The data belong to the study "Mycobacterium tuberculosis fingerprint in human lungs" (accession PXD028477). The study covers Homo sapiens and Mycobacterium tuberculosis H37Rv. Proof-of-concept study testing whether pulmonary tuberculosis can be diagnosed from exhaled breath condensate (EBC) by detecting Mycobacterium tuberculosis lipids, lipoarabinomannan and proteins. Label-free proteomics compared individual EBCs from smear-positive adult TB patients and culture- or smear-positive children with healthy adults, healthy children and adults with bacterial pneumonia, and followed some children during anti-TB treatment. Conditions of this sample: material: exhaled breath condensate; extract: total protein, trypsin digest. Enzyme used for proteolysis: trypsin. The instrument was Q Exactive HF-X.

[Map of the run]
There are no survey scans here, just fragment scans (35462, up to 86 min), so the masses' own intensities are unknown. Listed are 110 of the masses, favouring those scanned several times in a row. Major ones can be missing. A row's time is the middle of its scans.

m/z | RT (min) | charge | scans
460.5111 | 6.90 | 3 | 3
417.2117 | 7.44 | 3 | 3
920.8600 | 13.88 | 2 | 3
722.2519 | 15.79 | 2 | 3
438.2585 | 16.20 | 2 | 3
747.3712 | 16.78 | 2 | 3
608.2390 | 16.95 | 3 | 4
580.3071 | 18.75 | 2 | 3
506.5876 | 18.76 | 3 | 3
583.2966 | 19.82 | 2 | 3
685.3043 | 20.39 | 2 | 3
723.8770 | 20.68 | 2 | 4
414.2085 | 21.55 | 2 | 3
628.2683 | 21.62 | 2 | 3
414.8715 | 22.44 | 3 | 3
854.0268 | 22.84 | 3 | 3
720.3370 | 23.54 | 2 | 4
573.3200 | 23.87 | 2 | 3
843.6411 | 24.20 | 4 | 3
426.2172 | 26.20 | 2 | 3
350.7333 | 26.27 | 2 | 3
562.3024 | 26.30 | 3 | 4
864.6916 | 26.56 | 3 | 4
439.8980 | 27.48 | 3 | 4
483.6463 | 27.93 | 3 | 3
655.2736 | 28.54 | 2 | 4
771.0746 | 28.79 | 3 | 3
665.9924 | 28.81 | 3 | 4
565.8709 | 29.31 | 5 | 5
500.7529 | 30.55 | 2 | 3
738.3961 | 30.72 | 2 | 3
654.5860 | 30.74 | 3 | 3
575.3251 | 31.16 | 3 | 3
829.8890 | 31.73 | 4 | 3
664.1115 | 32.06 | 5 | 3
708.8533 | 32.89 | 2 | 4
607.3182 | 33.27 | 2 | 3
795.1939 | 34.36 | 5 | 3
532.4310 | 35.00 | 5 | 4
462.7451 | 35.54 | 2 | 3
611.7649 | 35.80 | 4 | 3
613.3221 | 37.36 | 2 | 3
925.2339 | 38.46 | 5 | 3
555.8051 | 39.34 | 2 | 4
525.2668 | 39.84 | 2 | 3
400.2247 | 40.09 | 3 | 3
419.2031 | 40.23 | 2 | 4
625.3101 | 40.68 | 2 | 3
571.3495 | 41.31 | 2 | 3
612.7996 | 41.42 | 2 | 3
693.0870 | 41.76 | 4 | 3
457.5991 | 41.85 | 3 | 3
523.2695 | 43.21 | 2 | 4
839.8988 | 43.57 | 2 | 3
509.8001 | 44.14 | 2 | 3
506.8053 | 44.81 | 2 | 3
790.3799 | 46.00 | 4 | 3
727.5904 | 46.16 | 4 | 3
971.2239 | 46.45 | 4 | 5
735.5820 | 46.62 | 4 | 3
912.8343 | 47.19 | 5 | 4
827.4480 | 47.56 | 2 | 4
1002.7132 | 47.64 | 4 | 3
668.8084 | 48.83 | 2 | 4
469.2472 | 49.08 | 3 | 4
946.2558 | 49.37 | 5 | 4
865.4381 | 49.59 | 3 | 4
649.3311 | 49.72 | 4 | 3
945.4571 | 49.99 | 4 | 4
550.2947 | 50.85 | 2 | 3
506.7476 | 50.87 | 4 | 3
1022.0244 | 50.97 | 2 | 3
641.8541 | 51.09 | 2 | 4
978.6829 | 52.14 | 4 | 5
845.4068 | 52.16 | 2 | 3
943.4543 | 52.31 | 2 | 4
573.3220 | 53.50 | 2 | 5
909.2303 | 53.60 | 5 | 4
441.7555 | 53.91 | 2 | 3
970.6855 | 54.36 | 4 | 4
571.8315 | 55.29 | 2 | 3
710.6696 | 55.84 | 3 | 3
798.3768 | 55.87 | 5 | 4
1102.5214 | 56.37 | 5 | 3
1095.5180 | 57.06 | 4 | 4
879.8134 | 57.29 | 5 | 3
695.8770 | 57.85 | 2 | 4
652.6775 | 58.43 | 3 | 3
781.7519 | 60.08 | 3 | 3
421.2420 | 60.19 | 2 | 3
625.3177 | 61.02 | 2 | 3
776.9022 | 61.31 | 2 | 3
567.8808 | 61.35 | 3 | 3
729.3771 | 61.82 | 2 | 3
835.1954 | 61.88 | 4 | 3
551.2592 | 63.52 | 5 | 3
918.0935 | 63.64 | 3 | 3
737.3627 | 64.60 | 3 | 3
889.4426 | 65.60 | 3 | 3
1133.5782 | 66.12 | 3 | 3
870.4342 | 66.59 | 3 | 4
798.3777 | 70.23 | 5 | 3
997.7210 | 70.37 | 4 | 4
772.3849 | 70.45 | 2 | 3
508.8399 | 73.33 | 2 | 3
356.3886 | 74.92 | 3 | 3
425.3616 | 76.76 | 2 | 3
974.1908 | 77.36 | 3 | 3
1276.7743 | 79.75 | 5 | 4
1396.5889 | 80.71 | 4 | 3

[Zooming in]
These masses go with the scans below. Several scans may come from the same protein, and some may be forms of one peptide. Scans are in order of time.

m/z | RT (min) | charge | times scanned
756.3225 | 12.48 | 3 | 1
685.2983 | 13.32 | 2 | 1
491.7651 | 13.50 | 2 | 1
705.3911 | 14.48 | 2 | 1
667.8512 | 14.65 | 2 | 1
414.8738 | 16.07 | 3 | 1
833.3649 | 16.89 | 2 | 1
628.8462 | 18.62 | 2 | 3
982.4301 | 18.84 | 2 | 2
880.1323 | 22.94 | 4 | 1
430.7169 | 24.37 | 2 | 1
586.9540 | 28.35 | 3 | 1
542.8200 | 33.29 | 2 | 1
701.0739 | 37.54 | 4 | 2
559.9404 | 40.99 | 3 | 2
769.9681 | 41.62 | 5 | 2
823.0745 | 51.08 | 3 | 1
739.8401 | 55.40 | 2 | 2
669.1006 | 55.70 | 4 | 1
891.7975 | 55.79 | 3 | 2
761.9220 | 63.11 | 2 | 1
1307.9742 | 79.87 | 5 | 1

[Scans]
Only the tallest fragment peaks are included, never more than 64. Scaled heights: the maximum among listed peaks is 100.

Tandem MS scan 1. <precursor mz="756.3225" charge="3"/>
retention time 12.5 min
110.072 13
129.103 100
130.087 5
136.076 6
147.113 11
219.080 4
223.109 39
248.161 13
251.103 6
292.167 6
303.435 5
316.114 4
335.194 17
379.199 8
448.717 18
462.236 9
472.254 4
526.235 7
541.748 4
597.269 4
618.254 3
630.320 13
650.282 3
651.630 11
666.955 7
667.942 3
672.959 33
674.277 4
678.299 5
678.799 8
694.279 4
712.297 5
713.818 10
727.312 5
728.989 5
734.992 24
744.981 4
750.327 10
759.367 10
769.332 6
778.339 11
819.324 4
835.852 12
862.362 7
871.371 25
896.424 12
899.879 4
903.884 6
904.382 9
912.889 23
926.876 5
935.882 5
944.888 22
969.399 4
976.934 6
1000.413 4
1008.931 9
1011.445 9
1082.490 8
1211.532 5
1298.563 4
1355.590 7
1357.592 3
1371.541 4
Labelled peaks: 129.103 is y1-H2O, 223.109 is a2, 672.959 is y19^3, 871.371 is y17^2, 734.992 is parent-CH4SO^3, 912.889 is y18-CH4SO^2, 944.888 is y18^2, 448.717 is y8^2, 335.194 is y3, 248.161 is y2, 630.320 is y6, 110.072 is immonium H, 896.424 is y8, 835.852 is y16^2, 147.113 is y1, 778.339 is y15^2, 713.818 is y14^2, 759.367 is y7, 750.327 is parent-H2O^3, 462.236 is b4-CH4SO, 1011.445 is y9, 1008.931 is y19^2, 1082.490 is y10, 678.799 is y13^2 13C, 379.199 is b3, 1355.590 is y13, 526.235 is b4, 862.362 is y17-H2O^2, 976.934 is y19-CH4SO^2, 136.076 is immonium Y, 251.103 is b2, 292.167 is internal-YK, 769.332 is y15-H2O^2, 678.299 is y13^2, 935.882 is y18-H2O^2, 727.312 is y20^3, 130.087 is y1-NH3, 712.297 is b6, 1211.532 is y11, 1298.563 is y12, 597.269 is b5, 541.748 is y10^2, 219.080 is internal-M(+15.99)A, 1371.541 is b13, 316.114 is internal-ADE, 969.399 is b9, 472.254 is y4, 819.324 is b15^2, 1000.413 is y19-NH3^2
Best candidate: SYKM(+15.99)ADEAGSEADHEGTHSTK, probability 99%
Protein: Fibrinogen alpha chain (FGA, P02671)

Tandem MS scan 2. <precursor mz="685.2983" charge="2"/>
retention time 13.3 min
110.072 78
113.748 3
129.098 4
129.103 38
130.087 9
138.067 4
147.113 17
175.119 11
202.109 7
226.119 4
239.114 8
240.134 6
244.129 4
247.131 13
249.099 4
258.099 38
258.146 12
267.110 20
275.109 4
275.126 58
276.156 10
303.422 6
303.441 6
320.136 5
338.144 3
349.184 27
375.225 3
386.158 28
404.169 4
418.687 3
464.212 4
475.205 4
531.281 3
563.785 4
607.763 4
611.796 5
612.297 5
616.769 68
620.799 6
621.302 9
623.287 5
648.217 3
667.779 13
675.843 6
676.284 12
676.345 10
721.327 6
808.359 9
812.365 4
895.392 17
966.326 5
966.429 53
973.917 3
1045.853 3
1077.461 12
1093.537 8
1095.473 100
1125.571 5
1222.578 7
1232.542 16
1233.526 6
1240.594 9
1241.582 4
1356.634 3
Labelled peaks: 1095.473 is y10, 110.072 is immonium H, 616.769 is y11^2, 275.126 is b2, 966.429 is y9, 386.158 is b3-H2O, 349.184 is y3, 267.110 is internal-HE, 895.392 is y8, 1232.542 is y11, 247.131 is a2, 1077.461 is y10-H2O, 175.119 is y1, 808.359 is y7, 239.114 is internal-HE-CO, 721.327 is y6, 320.136 is internal-HEA-H2O, 249.099 is internal-HE-H2O, 464.212 is y4, 607.763 is y11-H2O^2, 404.169 is b3, 475.205 is b4, 338.144 is internal-HEA
Best candidate: HHEASSWADSSR, probability 99%
Protein: Filaggrin (FLG, P20930)

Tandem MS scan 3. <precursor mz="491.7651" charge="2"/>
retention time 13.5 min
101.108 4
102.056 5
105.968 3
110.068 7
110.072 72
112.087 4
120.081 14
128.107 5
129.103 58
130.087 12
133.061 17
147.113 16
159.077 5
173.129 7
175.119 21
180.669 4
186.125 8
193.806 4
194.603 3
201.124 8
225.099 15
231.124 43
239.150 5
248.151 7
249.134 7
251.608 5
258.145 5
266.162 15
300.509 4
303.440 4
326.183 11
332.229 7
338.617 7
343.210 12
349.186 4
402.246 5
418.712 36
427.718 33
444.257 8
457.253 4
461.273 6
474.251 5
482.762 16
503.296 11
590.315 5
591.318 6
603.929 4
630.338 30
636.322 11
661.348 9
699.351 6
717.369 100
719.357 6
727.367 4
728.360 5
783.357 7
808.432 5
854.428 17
Labelled peaks: 717.369 is y6, 110.072 is immonium H, 418.712 is y7-H2O^2, 427.718 is y7^2, 630.338 is y5, 175.119 is y1, 854.428 is y7, 482.762 is parent-H2O^2, 225.099 is internal-HS, 266.162 is b2, 343.210 is y3, 326.183 is y3-NH3, 444.257 is y4, 249.134 is b2-NH3, 248.151 is b2-H2O, 719.357 is b6-H2O, 101.108 is a1, 112.087 is immonium R-NH3
Best candidate: KHSWTPAR, probability 99%
Protein: Immunoglobulin lambda variable 7-43 (IGLV7-43, P04211) (or a close relative)

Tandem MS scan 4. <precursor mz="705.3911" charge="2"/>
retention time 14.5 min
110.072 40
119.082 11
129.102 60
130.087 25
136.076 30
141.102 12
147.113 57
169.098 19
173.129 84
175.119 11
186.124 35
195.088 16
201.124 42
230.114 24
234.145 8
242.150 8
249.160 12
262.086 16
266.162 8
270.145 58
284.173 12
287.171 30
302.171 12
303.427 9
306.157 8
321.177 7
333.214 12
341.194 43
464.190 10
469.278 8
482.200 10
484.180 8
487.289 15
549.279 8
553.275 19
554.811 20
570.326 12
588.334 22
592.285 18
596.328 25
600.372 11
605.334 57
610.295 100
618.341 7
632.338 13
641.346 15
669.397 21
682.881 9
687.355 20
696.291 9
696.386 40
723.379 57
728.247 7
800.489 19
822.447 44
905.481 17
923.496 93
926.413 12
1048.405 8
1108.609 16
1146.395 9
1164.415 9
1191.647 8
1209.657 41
Labelled peaks: 610.295 is y6, 923.496 is y9, 173.129 is a2, 129.102 is y1-H2O, 147.113 is y1, 605.334 is y11^2, 723.379 is y7, 822.447 is y8, 341.194 is y3, 201.124 is b2, 1209.657 is y11, 110.072 is immonium H, 696.386 is parent-H2O^2, 287.171 is internal-TK(+57.02), 130.087 is y1-NH3, 596.328 is y11-H2O^2, 588.334 is b5, 669.397 is b6-H2O, 554.811 is y10^2, 800.489 is b7, 553.275 is y5, 592.285 is y6-H2O, 905.481 is y9-H2O, 195.088 is internal-GH, 1108.609 is y10, 487.289 is b4, 632.338 is b12^2, 284.173 is y2, 302.171 is b3, 570.326 is b5-H2O, 266.162 is y2-H2O, 469.278 is b4-H2O, 1191.647 is y11-H2O
Best candidate: TVTK(+57.02)TVIGPDGHK, probability 90%
Protein: Fibrinogen alpha chain (FGA, P02671)

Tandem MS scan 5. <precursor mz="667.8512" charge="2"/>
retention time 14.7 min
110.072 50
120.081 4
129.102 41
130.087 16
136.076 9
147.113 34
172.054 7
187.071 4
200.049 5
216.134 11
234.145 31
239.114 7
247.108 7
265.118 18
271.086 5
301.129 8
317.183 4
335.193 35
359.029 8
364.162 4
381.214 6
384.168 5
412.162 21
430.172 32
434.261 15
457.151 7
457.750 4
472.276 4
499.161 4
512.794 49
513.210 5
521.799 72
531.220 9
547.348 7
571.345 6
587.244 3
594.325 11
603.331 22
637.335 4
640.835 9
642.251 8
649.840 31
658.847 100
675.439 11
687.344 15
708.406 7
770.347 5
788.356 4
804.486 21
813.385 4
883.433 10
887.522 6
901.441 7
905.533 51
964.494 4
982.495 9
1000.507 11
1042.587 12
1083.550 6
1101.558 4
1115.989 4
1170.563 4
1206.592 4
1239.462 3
Labelled peaks: 658.847 is parent-H2O^2, 521.799 is y9^2, 905.533 is y8, 110.072 is immonium H, 512.794 is y9-H2O^2, 129.102 is y1-H2O, 335.193 is y3, 147.113 is y1, 430.172 is b3, 234.145 is y2, 603.331 is y10^2, 804.486 is y7, 412.162 is b3-H2O, 265.118 is a2, 130.087 is y1-NH3, 434.261 is y4, 1042.587 is y9, 216.134 is y2-H2O, 1000.507 is b8, 594.325 is y10-H2O^2, 675.439 is y6, 883.433 is b7-H2O, 982.495 is b8-H2O, 136.076 is immonium Y, 531.220 is b4, 301.129 is internal-YH, 642.251 is b5-H2O, 239.114 is internal-HT, 901.441 is b7, 547.348 is y5, 1083.550 is b9-H2O, 887.522 is y8-H2O, 513.210 is b4-H2O, 770.347 is b6-H2O, 788.356 is b6, 472.276 is internal-TEKL, 1101.558 is b9, 317.183 is y3-H2O
Best candidate: EYHTEKLVTSK, probability 99%
Protein: Fibrinogen alpha chain (FGA, P02671)

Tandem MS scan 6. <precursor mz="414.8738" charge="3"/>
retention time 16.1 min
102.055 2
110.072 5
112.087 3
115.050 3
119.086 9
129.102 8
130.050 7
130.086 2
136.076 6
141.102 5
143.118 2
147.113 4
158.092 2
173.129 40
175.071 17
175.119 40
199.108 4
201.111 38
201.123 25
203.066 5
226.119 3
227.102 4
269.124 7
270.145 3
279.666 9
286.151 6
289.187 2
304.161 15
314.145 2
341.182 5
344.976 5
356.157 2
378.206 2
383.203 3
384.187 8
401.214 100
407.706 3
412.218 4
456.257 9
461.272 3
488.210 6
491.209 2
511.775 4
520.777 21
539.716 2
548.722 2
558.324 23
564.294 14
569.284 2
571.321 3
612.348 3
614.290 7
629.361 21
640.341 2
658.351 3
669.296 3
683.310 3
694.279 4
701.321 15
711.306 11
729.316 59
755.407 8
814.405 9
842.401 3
Labelled peaks: 401.214 is y3, 729.316 is b7, 175.119 is y1, 201.111 is y3^2, 520.777 is y9^2, 175.071 is a2, 701.321 is a7, 304.161 is y2, 564.294 is y10^2, 711.306 is b7-H2O, 456.257 is y8^2, 814.405 is a8, 384.187 is y3-NH3, 755.407 is y7, 488.210 is b4, 286.151 is y2-H2O, 203.066 is b2, 227.102 is internal-PE, 511.775 is y9-H2O^2, 199.108 is internal-PE-CO, 571.321 is y5, 842.401 is b8, 112.087 is immonium R-NH3, 383.203 is y3-H2O, 658.351 is y6, 356.157 is b7-H2O^2, 640.341 is y6-H2O, 158.092 is y1-NH3, 378.206 is y7^2, 102.055 is immonium E
Best candidate: DSERPSGIPER, probability 99%
Protein: Immunoglobulin lambda variable 3-27 (IGLV3-27, P01718) (or a close relative)

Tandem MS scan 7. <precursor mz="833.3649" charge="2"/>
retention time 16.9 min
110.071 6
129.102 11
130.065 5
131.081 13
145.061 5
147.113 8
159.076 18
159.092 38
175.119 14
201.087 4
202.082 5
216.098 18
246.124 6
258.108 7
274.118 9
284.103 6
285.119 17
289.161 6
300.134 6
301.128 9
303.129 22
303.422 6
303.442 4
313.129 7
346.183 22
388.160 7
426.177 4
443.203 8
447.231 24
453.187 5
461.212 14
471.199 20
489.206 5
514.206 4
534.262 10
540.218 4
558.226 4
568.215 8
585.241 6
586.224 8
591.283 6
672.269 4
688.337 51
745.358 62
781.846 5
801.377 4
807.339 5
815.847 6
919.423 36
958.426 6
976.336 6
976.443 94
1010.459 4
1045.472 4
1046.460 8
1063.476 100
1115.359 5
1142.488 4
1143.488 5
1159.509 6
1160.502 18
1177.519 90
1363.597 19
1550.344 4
Labelled peaks: 1063.476 is y12, 976.443 is y11, 1177.519 is y13, 745.358 is y8, 688.337 is y7, 159.092 is immonium W, 919.423 is y10, 447.231 is y4, 346.183 is y3, 303.129 is b4, 471.199 is b5-H2O, 1363.597 is y14, 159.076 is b2, 216.098 is b3, 1160.502 is y13-NH3, 285.119 is b4-H2O, 175.119 is y1, 461.212 is a5, 131.081 is a2, 534.262 is y5, 301.128 is internal-WN, 274.118 is internal-SW, 586.224 is b6-NH3, 388.160 is internal-SWN, 289.161 is y2, 246.124 is internal-SW-CO, 1159.509 is y13-H2O, 585.241 is b6-H2O, 591.283 is y6, 958.426 is y11-H2O, 202.082 is internal-NS, 489.206 is b5, 145.061 is internal-GS, 672.269 is b7-H2O, 1045.472 is y12-H2O
Best candidate: SAGSWNSGSSGPGSTGNR, probability 99%
Protein: Fibrinogen alpha chain (FGA, P02671)

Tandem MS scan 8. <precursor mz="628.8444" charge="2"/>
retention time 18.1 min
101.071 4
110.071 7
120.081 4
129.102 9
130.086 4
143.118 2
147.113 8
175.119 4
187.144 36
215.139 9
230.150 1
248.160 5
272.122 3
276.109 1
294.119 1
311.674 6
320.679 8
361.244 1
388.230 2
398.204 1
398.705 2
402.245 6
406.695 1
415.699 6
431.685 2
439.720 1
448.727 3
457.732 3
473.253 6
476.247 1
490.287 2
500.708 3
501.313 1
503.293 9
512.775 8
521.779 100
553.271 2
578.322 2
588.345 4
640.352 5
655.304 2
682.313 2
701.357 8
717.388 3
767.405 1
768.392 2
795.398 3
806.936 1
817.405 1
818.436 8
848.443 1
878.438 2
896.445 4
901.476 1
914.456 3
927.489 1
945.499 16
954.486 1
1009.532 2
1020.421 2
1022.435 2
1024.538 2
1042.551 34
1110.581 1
Labelled peaks: 521.779 is y9^2, 187.144 is a2, 1042.551 is y9, 945.499 is y8, 129.102 is y1-H2O, 215.139 is b2, 512.775 is y9-H2O^2, 147.113 is y1, 473.253 is y8^2, 248.160 is y2, 896.445 is b8, 130.086 is y1-NH3, 448.727 is b8^2, 490.287 is y4, 553.271 is internal-PPSRD, 1024.538 is y9-H2O, 1009.532 is b9, 682.313 is internal-PPSRDE, 578.322 is y10^2, 878.438 is b8-H2O, 767.405 is b7, 361.244 is y3, 927.489 is y8-H2O, 230.150 is y2-H2O, 1110.581 is b10, 848.443 is y7, 439.720 is b8-H2O^2
Best candidate: TLPPSRDELTK, probability 99%
Protein: Immunoglobulin gamma-1 heavy chain (P0DOX5) (or a close relative)

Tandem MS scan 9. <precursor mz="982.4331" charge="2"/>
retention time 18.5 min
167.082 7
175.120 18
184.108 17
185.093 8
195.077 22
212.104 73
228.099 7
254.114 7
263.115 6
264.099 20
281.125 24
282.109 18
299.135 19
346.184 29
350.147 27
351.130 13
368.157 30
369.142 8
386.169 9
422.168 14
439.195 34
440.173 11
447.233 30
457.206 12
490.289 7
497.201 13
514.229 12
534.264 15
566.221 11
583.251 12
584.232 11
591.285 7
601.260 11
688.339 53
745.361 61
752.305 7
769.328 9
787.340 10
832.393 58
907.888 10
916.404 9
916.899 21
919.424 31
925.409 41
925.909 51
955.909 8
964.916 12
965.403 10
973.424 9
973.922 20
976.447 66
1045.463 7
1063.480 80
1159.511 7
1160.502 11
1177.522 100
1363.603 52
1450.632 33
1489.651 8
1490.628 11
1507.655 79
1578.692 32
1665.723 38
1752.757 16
Compared with scan 7, this peptide measures about 298.14 Da heavier. Recurring here: scan 7's y6, y7, y8, y10, y11, y12, y13 and y14. Moved by the same mass: that scan's b2 to 457.206 (b5 here), b3 to 514.229 (b6 here), b4 to 601.260 (b7 here), b5 to 787.340 (b8 here).
Labelled peaks: 1177.522 is y13, 1063.480 is y12, 1507.655 is y16, 212.104 is b2, 976.447 is y11, 745.361 is y8, 832.393 is y9, 688.339 is y7, 1363.603 is y14, 925.909 is y20^2 13C, 925.409 is y20^2, 1665.723 is y18, 439.195 is b5-H2O, 1450.632 is y15, 1578.692 is y17, 919.424 is y10, 447.233 is y4, 368.157 is b4-H2O, 346.184 is y3, 281.125 is b3-H2O, 195.077 is b2-NH3, 916.899 is y20-NH3^2, 973.922 is parent-NH3^2, 299.135 is b3, 175.120 is y1, 282.109 is b3-NH3, 184.108 is a2, 1752.757 is y19, 534.264 is y5, 497.201 is b6-NH3, 583.251 is b7-H2O, 514.229 is b6, 457.206 is b5, 601.260 is b7, 1160.502 is y13-NH3, 584.232 is b7-NH3, 1490.628 is y16-NH3, 787.340 is b8, 916.404 is y20-H2O^2, 973.424 is parent-H2O^2, 769.328 is b8-H2O, 386.169 is b4, 369.142 is b4-NH3, 1489.651 is y16-H2O, 185.093 is internal-PS, 1159.511 is y13-H2O, 1045.463 is y12-H2O, 591.285 is y6, 167.082 is internal-PS-H2O
Best candidate: NPSSAGSWNSGSSGPGSTGNR, probability 99%
Protein: Fibrinogen alpha chain (FGA, P02671)

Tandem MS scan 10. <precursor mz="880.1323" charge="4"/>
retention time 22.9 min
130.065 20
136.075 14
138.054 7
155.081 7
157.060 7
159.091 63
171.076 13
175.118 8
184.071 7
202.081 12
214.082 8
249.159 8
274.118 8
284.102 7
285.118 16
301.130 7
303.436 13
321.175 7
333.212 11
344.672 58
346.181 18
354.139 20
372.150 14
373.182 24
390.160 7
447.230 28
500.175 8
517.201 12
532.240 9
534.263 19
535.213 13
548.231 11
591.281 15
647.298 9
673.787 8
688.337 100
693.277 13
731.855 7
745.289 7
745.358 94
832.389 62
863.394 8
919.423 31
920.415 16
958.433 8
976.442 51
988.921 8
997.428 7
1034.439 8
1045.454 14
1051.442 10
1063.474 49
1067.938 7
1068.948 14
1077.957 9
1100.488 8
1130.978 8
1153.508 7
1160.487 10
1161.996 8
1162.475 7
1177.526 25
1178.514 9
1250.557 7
Compared with scan 9, the neutral mass is about 1553.65 Da heavier. The peaks in common include that scan's y6, y7, y8, y9, y10, y11, y12 and y13.
Labelled peaks: 688.337 is y7, 745.358 is y8, 159.091 is immonium W, 832.389 is y9, 344.672 is y7^2, 976.442 is y11, 1063.474 is y12, 919.423 is y10, 447.230 is y4, 1177.526 is y13, 373.182 is y8^2, 534.263 is y5, 346.181 is y3, 285.118 is b4-H2O, 591.281 is y6, 1045.454 is y12-H2O, 1068.948 is b23-H2O^2, 136.075 is immonium Y, 372.150 is b5-H2O, 693.277 is b8-H2O, 535.213 is b6-H2O, 202.081 is b3, 1160.487 is y13-NH3, 1077.957 is b23^2, 532.240 is y12^2, 958.433 is y11-H2O, 673.787 is y14-NH3^2, 1161.996 is b24-H2O^2, 1100.488 is y23-NH3^2, 1034.439 is b22^2, 175.118 is y1, 274.118 is internal-SW, 1162.475 is b24-NH3^2, 390.160 is b5, 997.428 is b21-NH3^2, 155.081 is internal-GP, 301.130 is internal-WN, 184.071 is b3-H2O
Best candidate: GGSTSYGTGSETESPRNPSSAGSWNSGSSGPGSTGNR, probability 90%
Protein: Fibrinogen alpha chain (FGA, P02671)

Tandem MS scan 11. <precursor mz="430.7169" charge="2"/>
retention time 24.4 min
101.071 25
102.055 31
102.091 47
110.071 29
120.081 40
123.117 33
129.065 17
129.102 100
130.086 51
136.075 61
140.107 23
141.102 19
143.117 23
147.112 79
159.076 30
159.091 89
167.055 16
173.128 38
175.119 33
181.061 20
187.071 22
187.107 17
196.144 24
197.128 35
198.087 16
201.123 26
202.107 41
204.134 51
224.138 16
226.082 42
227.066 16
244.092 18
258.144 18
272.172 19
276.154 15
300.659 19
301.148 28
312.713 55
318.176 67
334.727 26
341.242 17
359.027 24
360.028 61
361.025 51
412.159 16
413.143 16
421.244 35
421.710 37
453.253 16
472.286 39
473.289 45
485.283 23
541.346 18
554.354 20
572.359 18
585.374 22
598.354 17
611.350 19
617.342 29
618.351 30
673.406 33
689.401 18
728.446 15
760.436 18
Labelled peaks: 129.102 is y1-H2O, 159.091 is immonium W, 147.112 is y1, 318.176 is y3, 130.086 is y1-NH3, 204.134 is y2, 226.082 is b2-H2O, 421.710 is parent-H2O^2, 617.342 is y5, 301.148 is y3-NH3, 101.071 is a1, 300.659 is y5-NH3^2, 244.092 is b2, 187.107 is y2-NH3, 412.159 is b3-H2O, 227.066 is b2-NH3, 413.143 is b3-NH3
Best candidate: QDWLNGK, probability 95%
Protein: Immunoglobulin gamma-1 heavy chain (P0DOX5) (or a close relative)

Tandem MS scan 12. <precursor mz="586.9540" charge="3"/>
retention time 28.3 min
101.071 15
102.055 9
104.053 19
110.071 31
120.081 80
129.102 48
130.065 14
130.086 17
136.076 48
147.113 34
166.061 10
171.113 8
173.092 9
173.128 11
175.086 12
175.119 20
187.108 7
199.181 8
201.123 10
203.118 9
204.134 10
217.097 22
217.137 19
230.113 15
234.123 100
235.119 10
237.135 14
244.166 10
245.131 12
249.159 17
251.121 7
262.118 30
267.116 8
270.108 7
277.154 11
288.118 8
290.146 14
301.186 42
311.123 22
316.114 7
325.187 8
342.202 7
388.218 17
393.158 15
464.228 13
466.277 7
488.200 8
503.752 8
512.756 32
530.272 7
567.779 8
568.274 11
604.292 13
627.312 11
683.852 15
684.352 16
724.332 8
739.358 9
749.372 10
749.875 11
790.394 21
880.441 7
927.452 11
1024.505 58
Labelled peaks: 234.123 is a2, 120.081 is immonium F, 1024.505 is y10, 129.102 is y1-H2O, 301.186 is y3, 147.113 is y1, 512.756 is y10^2, 110.071 is immonium H, 262.118 is b2, 790.394 is y8, 217.137 is internal-ML-CO, 104.053 is immonium M, 388.218 is y4, 130.086 is y1-NH3, 684.352 is y13^2 13C, 683.852 is y13^2, 101.071 is immonium Q, 230.113 is internal-TQ, 393.158 is b3, 604.292 is y6, 464.228 is y9^2, 245.131 is internal-ML, 568.274 is y11-NH3^2, 749.875 is y14^2 13C, 627.312 is y12^2, 927.452 is y9, 749.372 is y14^2, 235.119 is internal-PH, 204.134 is y2, 102.055 is immonium E, 567.779 is y11-H2O^2, 503.752 is y10-H2O^2, 187.108 is y2-NH3
Best candidate: NFMLTQPHSVSESPGK, probability 99%
Protein: Immunoglobulin lambda variable 6-57 (IGLV6-57, P01721)

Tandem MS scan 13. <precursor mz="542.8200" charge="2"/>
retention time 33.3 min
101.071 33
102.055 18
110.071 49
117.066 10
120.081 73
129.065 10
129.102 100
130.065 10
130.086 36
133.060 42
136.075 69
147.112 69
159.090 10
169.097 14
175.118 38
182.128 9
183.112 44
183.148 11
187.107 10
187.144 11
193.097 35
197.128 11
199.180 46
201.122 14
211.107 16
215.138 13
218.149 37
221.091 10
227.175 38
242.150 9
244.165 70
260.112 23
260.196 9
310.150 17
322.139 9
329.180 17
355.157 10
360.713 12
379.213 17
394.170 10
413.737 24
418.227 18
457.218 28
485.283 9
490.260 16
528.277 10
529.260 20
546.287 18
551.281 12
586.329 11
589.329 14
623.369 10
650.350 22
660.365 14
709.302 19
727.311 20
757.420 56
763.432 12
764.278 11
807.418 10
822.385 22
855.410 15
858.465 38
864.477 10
Labelled peaks: 757.420 is y7, 199.180 is a2, 175.118 is y1, 858.465 is y8, 227.175 is b2, 102.055 is immonium E, 379.213 is y7^2, 490.260 is y4, 660.365 is y6, 589.329 is y5
Best candidate: LITPAVVSER, probability 95%
Protein: Small ribosomal subunit protein eS25 (RPS25, P62851)

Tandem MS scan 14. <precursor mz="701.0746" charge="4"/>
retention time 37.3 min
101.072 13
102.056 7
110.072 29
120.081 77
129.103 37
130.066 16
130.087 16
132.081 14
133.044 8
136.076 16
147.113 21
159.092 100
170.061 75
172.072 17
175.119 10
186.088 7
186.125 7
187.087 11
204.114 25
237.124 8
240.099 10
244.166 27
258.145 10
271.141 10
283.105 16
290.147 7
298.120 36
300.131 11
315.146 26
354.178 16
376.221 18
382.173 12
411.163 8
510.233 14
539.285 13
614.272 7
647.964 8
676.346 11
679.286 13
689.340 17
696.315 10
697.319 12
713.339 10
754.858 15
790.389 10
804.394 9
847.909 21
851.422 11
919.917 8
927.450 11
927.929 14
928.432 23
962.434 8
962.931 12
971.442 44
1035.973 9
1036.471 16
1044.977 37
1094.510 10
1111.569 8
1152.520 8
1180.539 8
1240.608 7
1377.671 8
Labelled peaks: 159.092 is immonium W, 120.081 is immonium F, 971.442 is y16^2, 129.103 is y1-H2O, 1044.977 is y17^2, 298.120 is b2-NH3, 110.072 is immonium H, 315.146 is b2, 928.432 is y15^2 13C, 847.909 is y14^2, 147.113 is y1, 376.221 is y3, 172.072 is internal-GN, 689.340 is y11^2, 136.076 is immonium Y, 130.087 is y1-NH3, 1036.471 is y17-NH3^2, 754.858 is y12^2, 927.929 is y15^2, 101.072 is immonium Q, 539.285 is y4, 962.931 is y16-NH3^2, 300.131 is internal-QGN, 676.346 is y5, 927.450 is y7, 790.389 is y6, 713.339 is b6, 696.315 is b6-NH3, 258.145 is y2-NH3, 1094.510 is y18^2, 271.141 is internal-GNV, 1035.973 is y17-H2O^2, 804.394 is y13^2, 1377.671 is y11, 962.434 is y16-H2O^2, 1111.569 is y9, 647.964 is y16^3, 133.044 is immonium C(cam), 614.272 is b5, 1240.608 is y10, 186.088 is internal-QG, 102.056 is immonium E
Best candidate: WQQGNVFSC(+57.02)SVMHEALHNHYTQK, probability 99%
Protein: Immunoglobulin gamma-1 heavy chain (P0DOX5) (or a close relative)

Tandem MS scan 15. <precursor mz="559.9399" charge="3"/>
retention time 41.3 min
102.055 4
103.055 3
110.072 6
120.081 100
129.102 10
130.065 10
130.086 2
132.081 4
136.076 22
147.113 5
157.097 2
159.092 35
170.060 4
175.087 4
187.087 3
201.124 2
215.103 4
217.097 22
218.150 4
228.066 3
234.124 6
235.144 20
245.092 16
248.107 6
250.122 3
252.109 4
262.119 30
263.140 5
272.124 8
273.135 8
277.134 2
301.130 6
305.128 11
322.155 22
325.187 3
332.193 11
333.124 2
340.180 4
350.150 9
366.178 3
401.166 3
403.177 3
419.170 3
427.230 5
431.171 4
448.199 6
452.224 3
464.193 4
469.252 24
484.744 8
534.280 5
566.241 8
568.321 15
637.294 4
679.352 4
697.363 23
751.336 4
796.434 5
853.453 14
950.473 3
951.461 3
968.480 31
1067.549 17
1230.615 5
Labelled peaks: 120.081 is immonium F, 159.092 is immonium W, 968.480 is y9, 262.119 is b2, 469.252 is y4, 697.363 is y6, 136.076 is immonium Y, 322.155 is internal-WY-CO, 235.144 is internal-YV-CO, 1067.549 is y10, 245.092 is b2-NH3, 568.321 is y5, 853.453 is y8, 332.193 is y3, 129.102 is y1-H2O, 350.150 is internal-WY, 273.135 is internal-NW-CO, 484.744 is y9^2, 272.124 is internal-VDG, 301.130 is internal-NW, 234.124 is a2, 448.199 is b3, 110.072 is immonium H, 1230.615 is y11, 427.230 is y8^2, 796.434 is y7, 147.113 is y1, 534.280 is y10^2, 263.140 is internal-YV, 252.109 is internal-HN, 679.352 is y6-H2O, 431.171 is b3-NH3, 464.193 is internal-NWY, 218.150 is y2, 102.055 is immonium E, 215.103 is internal-VD, 340.180 is y6-H2O^2, 951.461 is y9-NH3, 452.224 is y4-NH3, 401.166 is internal-DGVE, 366.178 is internal-EVH, 950.473 is y9-H2O, 130.086 is y1-NH3, 157.097 is internal-GV, 201.124 is y2-NH3
Best candidate: FNWYVDGVEVHNAK, probability 99%
Protein: Immunoglobulin gamma-1 heavy chain (P0DOX5) (or a close relative)

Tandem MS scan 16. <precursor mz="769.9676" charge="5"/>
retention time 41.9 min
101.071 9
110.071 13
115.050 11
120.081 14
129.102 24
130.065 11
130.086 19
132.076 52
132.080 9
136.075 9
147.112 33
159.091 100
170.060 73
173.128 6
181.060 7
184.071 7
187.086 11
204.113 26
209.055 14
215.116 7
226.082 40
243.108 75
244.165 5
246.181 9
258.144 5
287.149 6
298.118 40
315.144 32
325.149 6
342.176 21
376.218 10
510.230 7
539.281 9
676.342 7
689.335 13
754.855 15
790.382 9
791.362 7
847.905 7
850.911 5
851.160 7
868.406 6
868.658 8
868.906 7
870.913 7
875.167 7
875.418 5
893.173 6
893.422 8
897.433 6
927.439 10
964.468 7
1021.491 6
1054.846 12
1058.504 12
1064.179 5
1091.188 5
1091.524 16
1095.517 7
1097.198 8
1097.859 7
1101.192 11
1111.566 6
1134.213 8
Labelled peaks: none made
Best candidate: unknown

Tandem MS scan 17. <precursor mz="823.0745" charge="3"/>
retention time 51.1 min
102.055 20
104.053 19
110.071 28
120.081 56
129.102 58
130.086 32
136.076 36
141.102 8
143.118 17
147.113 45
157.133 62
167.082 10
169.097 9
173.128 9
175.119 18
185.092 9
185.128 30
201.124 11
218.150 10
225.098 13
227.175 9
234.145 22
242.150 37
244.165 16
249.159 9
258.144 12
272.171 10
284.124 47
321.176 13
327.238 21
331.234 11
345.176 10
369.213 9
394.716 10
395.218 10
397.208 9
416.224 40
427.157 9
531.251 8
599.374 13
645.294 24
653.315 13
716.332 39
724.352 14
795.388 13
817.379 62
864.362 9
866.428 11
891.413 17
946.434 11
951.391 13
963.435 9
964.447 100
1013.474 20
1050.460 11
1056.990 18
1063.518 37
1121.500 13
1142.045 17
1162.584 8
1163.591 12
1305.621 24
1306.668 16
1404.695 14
Labelled peaks: 964.447 is y9, 817.379 is y8, 157.133 is a2, 120.081 is immonium F, 416.224 is y4, 716.332 is y7, 1063.518 is y10, 242.150 is b3, 185.128 is b2, 110.071 is immonium H, 645.294 is y6, 1305.621 is b12, 102.055 is immonium E, 1013.474 is y18^2, 175.119 is y1, 1056.990 is y19^2, 1142.045 is y21^2, 891.413 is y16^2, 1404.695 is b13, 653.315 is b12^2, 258.144 is internal-GIS, 201.124 is internal-IS, 946.434 is y9-H2O, 272.171 is y2, 167.082 is internal-SP-H2O, 185.092 is internal-SP, 173.128 is internal-IS-CO, 1162.584 is y11, 531.251 is y5
Best candidate: ALGISPFH(+15.99)EHAEVVFTANDSGPR, probability 35%; ALGISPFHEH(+15.99)AEVVFTANDSGPR, probability 35%; something unlisted, probability 30%
Protein: Transthyretin (TTR, P02766), if the peptide is right

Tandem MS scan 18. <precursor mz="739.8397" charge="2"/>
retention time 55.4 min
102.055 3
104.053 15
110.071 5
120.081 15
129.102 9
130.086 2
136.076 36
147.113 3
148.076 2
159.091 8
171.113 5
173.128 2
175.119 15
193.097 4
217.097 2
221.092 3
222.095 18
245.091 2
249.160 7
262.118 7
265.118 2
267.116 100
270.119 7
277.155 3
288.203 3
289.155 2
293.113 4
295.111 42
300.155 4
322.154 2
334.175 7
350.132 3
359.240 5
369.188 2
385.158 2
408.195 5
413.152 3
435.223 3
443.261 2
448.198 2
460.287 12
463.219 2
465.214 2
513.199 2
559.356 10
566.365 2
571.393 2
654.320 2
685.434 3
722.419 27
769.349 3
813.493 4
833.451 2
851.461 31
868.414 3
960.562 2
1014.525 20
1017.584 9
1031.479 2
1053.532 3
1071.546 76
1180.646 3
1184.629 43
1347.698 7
Relative to scan 15, the neutral mass is about 199.13 Da lighter. Shared peaks include that scan's b2 and b3. Moved by the same mass: scan 15's y4 to 270.119 (y2 here), y5 to 369.188 (y3 here), y8 to 654.320 (y6 here), y9 to 769.349 (y7 here), y10 to 868.414 (y8 here).
Labelled peaks: 136.076 is immonium Y, 120.081 is immonium F, 159.091 is immonium W, 262.118 is b2, 270.119 is y2, 110.071 is immonium H, 868.414 is y8, 769.349 is y7, 102.055 is immonium E, 1031.479 is y9, 654.320 is y6, 245.091 is b2-NH3, 448.198 is b3, 369.188 is y3
Best candidate: FNWYVDGVEVHN, probability 85%; something unlisted, probability 15%
Protein: Immunoglobulin gamma-1 heavy chain (P0DOX5) (or a close relative)

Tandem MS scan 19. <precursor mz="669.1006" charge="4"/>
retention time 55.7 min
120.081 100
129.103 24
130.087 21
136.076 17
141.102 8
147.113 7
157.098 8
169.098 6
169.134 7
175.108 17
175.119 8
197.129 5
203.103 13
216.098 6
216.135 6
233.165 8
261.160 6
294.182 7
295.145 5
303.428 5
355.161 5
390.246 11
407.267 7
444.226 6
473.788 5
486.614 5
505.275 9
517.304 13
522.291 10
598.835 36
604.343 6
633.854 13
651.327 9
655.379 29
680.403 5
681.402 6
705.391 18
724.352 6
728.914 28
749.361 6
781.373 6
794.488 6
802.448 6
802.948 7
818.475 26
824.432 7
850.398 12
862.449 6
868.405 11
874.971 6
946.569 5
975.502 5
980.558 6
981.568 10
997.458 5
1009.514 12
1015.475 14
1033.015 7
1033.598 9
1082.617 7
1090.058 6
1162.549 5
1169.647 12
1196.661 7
Labelled peaks: 120.081 is immonium F, 598.835 is y10^2, 655.379 is y11^2, 728.914 is y12^2, 818.475 is y7, 705.391 is y6, 175.108 is a2, 136.076 is immonium Y, 203.103 is b2, 517.304 is y9^2, 390.246 is y3, 522.291 is internal-PPVLD, 1033.598 is y9, 505.275 is y4, 233.165 is internal-FL-CO, 175.119 is y1, 824.432 is y22^3, 1033.015 is y18^2, 294.182 is internal-PPV, 169.134 is internal-PV-CO, 1196.661 is y10, 407.267 is internal-PPVL, 802.948 is y13^2 13C, 169.098 is y4^3, 802.448 is y13^2, 604.343 is y5, 261.160 is internal-FL, 216.135 is internal-SK, 295.145 is internal-FF, 946.569 is y8, 197.129 is internal-PV, 473.788 is y8^2, 975.502 is y17^2
Best candidate: TTPPVLDSDGSFFLYSKLTVDKSR, probability 99%
Protein: Immunoglobulin gamma-1 heavy chain (P0DOX5) (or a close relative)

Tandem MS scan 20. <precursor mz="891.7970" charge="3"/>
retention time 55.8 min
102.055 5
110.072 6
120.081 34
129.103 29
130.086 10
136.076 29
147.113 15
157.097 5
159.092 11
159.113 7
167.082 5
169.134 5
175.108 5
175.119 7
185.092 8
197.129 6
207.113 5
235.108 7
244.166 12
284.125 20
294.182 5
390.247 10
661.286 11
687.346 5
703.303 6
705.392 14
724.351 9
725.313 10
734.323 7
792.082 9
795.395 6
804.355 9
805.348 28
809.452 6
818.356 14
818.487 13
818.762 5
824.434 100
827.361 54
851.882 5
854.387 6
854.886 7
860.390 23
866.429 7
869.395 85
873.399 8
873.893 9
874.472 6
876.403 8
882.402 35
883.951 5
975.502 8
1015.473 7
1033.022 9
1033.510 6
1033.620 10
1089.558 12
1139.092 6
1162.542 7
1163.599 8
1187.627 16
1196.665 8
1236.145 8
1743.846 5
The same neutral mass as scan 19, at another charge and at about the same time. Shared peaks include scan 19's y1, y3, y6, y10, y17^2, y18^2 and y22^3.
Labelled peaks: 824.434 is y22^3, 120.081 is immonium F, 136.076 is immonium Y, 1187.627 is y21^2, 705.392 is y6, 1089.558 is y19^2, 390.247 is y3, 1033.022 is y18^2, 792.082 is y21^3, 1196.665 is y10, 1236.145 is y22^2, 975.502 is y17^2, 185.092 is b2-H2O, 175.119 is y1, 874.472 is y15^2, 1139.092 is y20^2, 294.182 is internal-PPV, 175.108 is a2
Best candidate: TTPPVLDSDGSFFLYSKLTVDKSR, probability 99%
Protein: Immunoglobulin gamma-1 heavy chain (P0DOX5) (or a close relative)

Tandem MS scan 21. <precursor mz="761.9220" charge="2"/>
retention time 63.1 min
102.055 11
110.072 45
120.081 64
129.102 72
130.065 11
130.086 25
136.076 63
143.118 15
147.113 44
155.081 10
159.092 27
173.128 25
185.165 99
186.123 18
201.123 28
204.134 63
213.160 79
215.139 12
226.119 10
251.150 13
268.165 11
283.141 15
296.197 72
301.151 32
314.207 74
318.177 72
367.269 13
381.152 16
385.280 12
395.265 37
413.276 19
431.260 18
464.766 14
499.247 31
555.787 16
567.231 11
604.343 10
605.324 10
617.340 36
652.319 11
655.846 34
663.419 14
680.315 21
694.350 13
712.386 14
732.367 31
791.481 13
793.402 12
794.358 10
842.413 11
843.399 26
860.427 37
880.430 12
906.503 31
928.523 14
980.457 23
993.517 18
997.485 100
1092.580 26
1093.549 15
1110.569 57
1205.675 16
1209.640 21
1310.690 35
Relative to scan 11, the neutral mass is about 662.41 Da heavier. The peaks in common include that scan's y1, y2, y3 and y5. Shifted by that mass: scan 11's b2 to 906.503 (b8 here).
Labelled peaks: 997.485 is y8, 185.165 is a2, 213.160 is b2, 314.207 is b3, 129.102 is y1-H2O, 318.177 is y3, 296.197 is b3-H2O, 204.134 is y2, 1110.569 is y9, 110.072 is immonium H, 147.113 is y1, 860.427 is y7, 395.265 is b4-H2O, 617.340 is y5, 1310.690 is y11, 655.846 is y11^2, 301.151 is y3-NH3, 906.503 is b8, 499.247 is y8^2, 732.367 is y6, 201.123 is internal-TV, 159.092 is immonium W, 843.399 is y7-NH3, 1092.580 is b9, 173.128 is internal-TV-CO, 130.086 is y1-NH3, 980.457 is y8-NH3, 1209.640 is y10, 413.276 is b4, 186.123 is y2-H2O, 431.260 is y4, 555.787 is y9^2, 1205.675 is b10, 381.152 is internal-HQD, 1093.549 is y9-NH3, 663.419 is b6, 712.386 is y12^2, 251.150 is internal-LH, 791.481 is b7, 215.139 is internal-LT, 385.280 is a4, 842.413 is y7-H2O, 567.231 is internal-HQDW, 605.324 is y10^2
Best candidate: VLTVLHQDWLNGK, probability 99%
Protein: Immunoglobulin gamma-1 heavy chain (P0DOX5) (or a close relative)

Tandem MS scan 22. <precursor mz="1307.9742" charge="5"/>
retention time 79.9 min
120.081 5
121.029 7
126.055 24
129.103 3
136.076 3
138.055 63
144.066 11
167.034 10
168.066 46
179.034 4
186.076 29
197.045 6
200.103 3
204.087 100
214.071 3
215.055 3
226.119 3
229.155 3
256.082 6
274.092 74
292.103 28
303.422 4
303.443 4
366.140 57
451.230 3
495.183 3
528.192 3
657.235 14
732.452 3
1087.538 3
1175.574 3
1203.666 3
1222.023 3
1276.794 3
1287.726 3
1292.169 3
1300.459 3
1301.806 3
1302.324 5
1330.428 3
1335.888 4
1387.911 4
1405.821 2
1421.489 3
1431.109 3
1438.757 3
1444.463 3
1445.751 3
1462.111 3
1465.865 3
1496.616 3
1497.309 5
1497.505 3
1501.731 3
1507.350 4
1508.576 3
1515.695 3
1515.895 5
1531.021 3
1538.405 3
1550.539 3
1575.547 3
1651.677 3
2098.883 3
Labelled peaks: none made
Best candidate: no peptide assigned

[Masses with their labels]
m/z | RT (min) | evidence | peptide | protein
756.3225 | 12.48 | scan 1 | SYKM(+15.99)ADEAGSEADHEGTHSTK | FGA
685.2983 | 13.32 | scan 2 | HHEASSWADSSR | FLG
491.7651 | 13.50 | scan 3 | KHSWTPAR | IGLV7-43 (or a close relative)
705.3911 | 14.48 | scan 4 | TVTK(+57.02)TVIGPDGHK | FGA
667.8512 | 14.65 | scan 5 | EYHTEKLVTSK | FGA
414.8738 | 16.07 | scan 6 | DSERPSGIPER | IGLV3-27 (or a close relative)
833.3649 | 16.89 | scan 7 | SAGSWNSGSSGPGSTGNR | FGA
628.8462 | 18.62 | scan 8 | TLPPSRDELTK | Immunoglobulin gamma-1 heavy chain (P0DOX5) (or a close relative)
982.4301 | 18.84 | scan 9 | NPSSAGSWNSGSSGPGSTGNR | FGA
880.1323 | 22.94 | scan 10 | GGSTSYGTGSETESPRNPSSAGSWNSGSSGPGSTGNR | FGA
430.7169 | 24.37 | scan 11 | QDWLNGK | Immunoglobulin gamma-1 heavy chain (P0DOX5) (or a close relative)
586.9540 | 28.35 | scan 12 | NFMLTQPHSVSESPGK | IGLV6-57
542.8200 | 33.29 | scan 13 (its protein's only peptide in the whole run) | LITPAVVSER | RPS25 (rests on one peptide)
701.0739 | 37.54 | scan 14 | WQQGNVFSC(+57.02)SVMHEALHNHYTQK | Immunoglobulin gamma-1 heavy chain (P0DOX5) (or a close relative)
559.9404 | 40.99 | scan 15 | FNWYVDGVEVHNAK | Immunoglobulin gamma-1 heavy chain (P0DOX5) (or a close relative)
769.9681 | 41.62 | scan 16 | unknown | -
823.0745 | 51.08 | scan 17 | ALGISPFH(+15.99)EHAEVVFTANDSGPR (only a guess) | TTR, if the peptide is right
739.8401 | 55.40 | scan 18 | FNWYVDGVEVHN | Immunoglobulin gamma-1 heavy chain (P0DOX5) (or a close relative)
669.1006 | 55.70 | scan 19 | TTPPVLDSDGSFFLYSKLTVDKSR | Immunoglobulin gamma-1 heavy chain (P0DOX5) (or a close relative)
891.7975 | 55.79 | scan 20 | TTPPVLDSDGSFFLYSKLTVDKSR | Immunoglobulin gamma-1 heavy chain (P0DOX5) (or a close relative)
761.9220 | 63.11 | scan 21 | VLTVLHQDWLNGK | Immunoglobulin gamma-1 heavy chain (P0DOX5) (or a close relative)
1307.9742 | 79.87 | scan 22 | unknown | -

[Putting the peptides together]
- Scans 1, 4, 5, 7, 9 and 10: 6 peptides of Fibrinogen alpha chain (FGA, P02671). These scans cover residues 272-308, 427-437, 464-476 and 600-620 of its 866 residues.
- Scans 8, 11, 14, 15, 18, 19, 20 and 21: 7 peptides of Immunoglobulin gamma-1 heavy chain (P0DOX5). These scans cover residues 277-290, 307-319, 352-362 and 395-441 of its 449 residues. Each could also come from a close relative.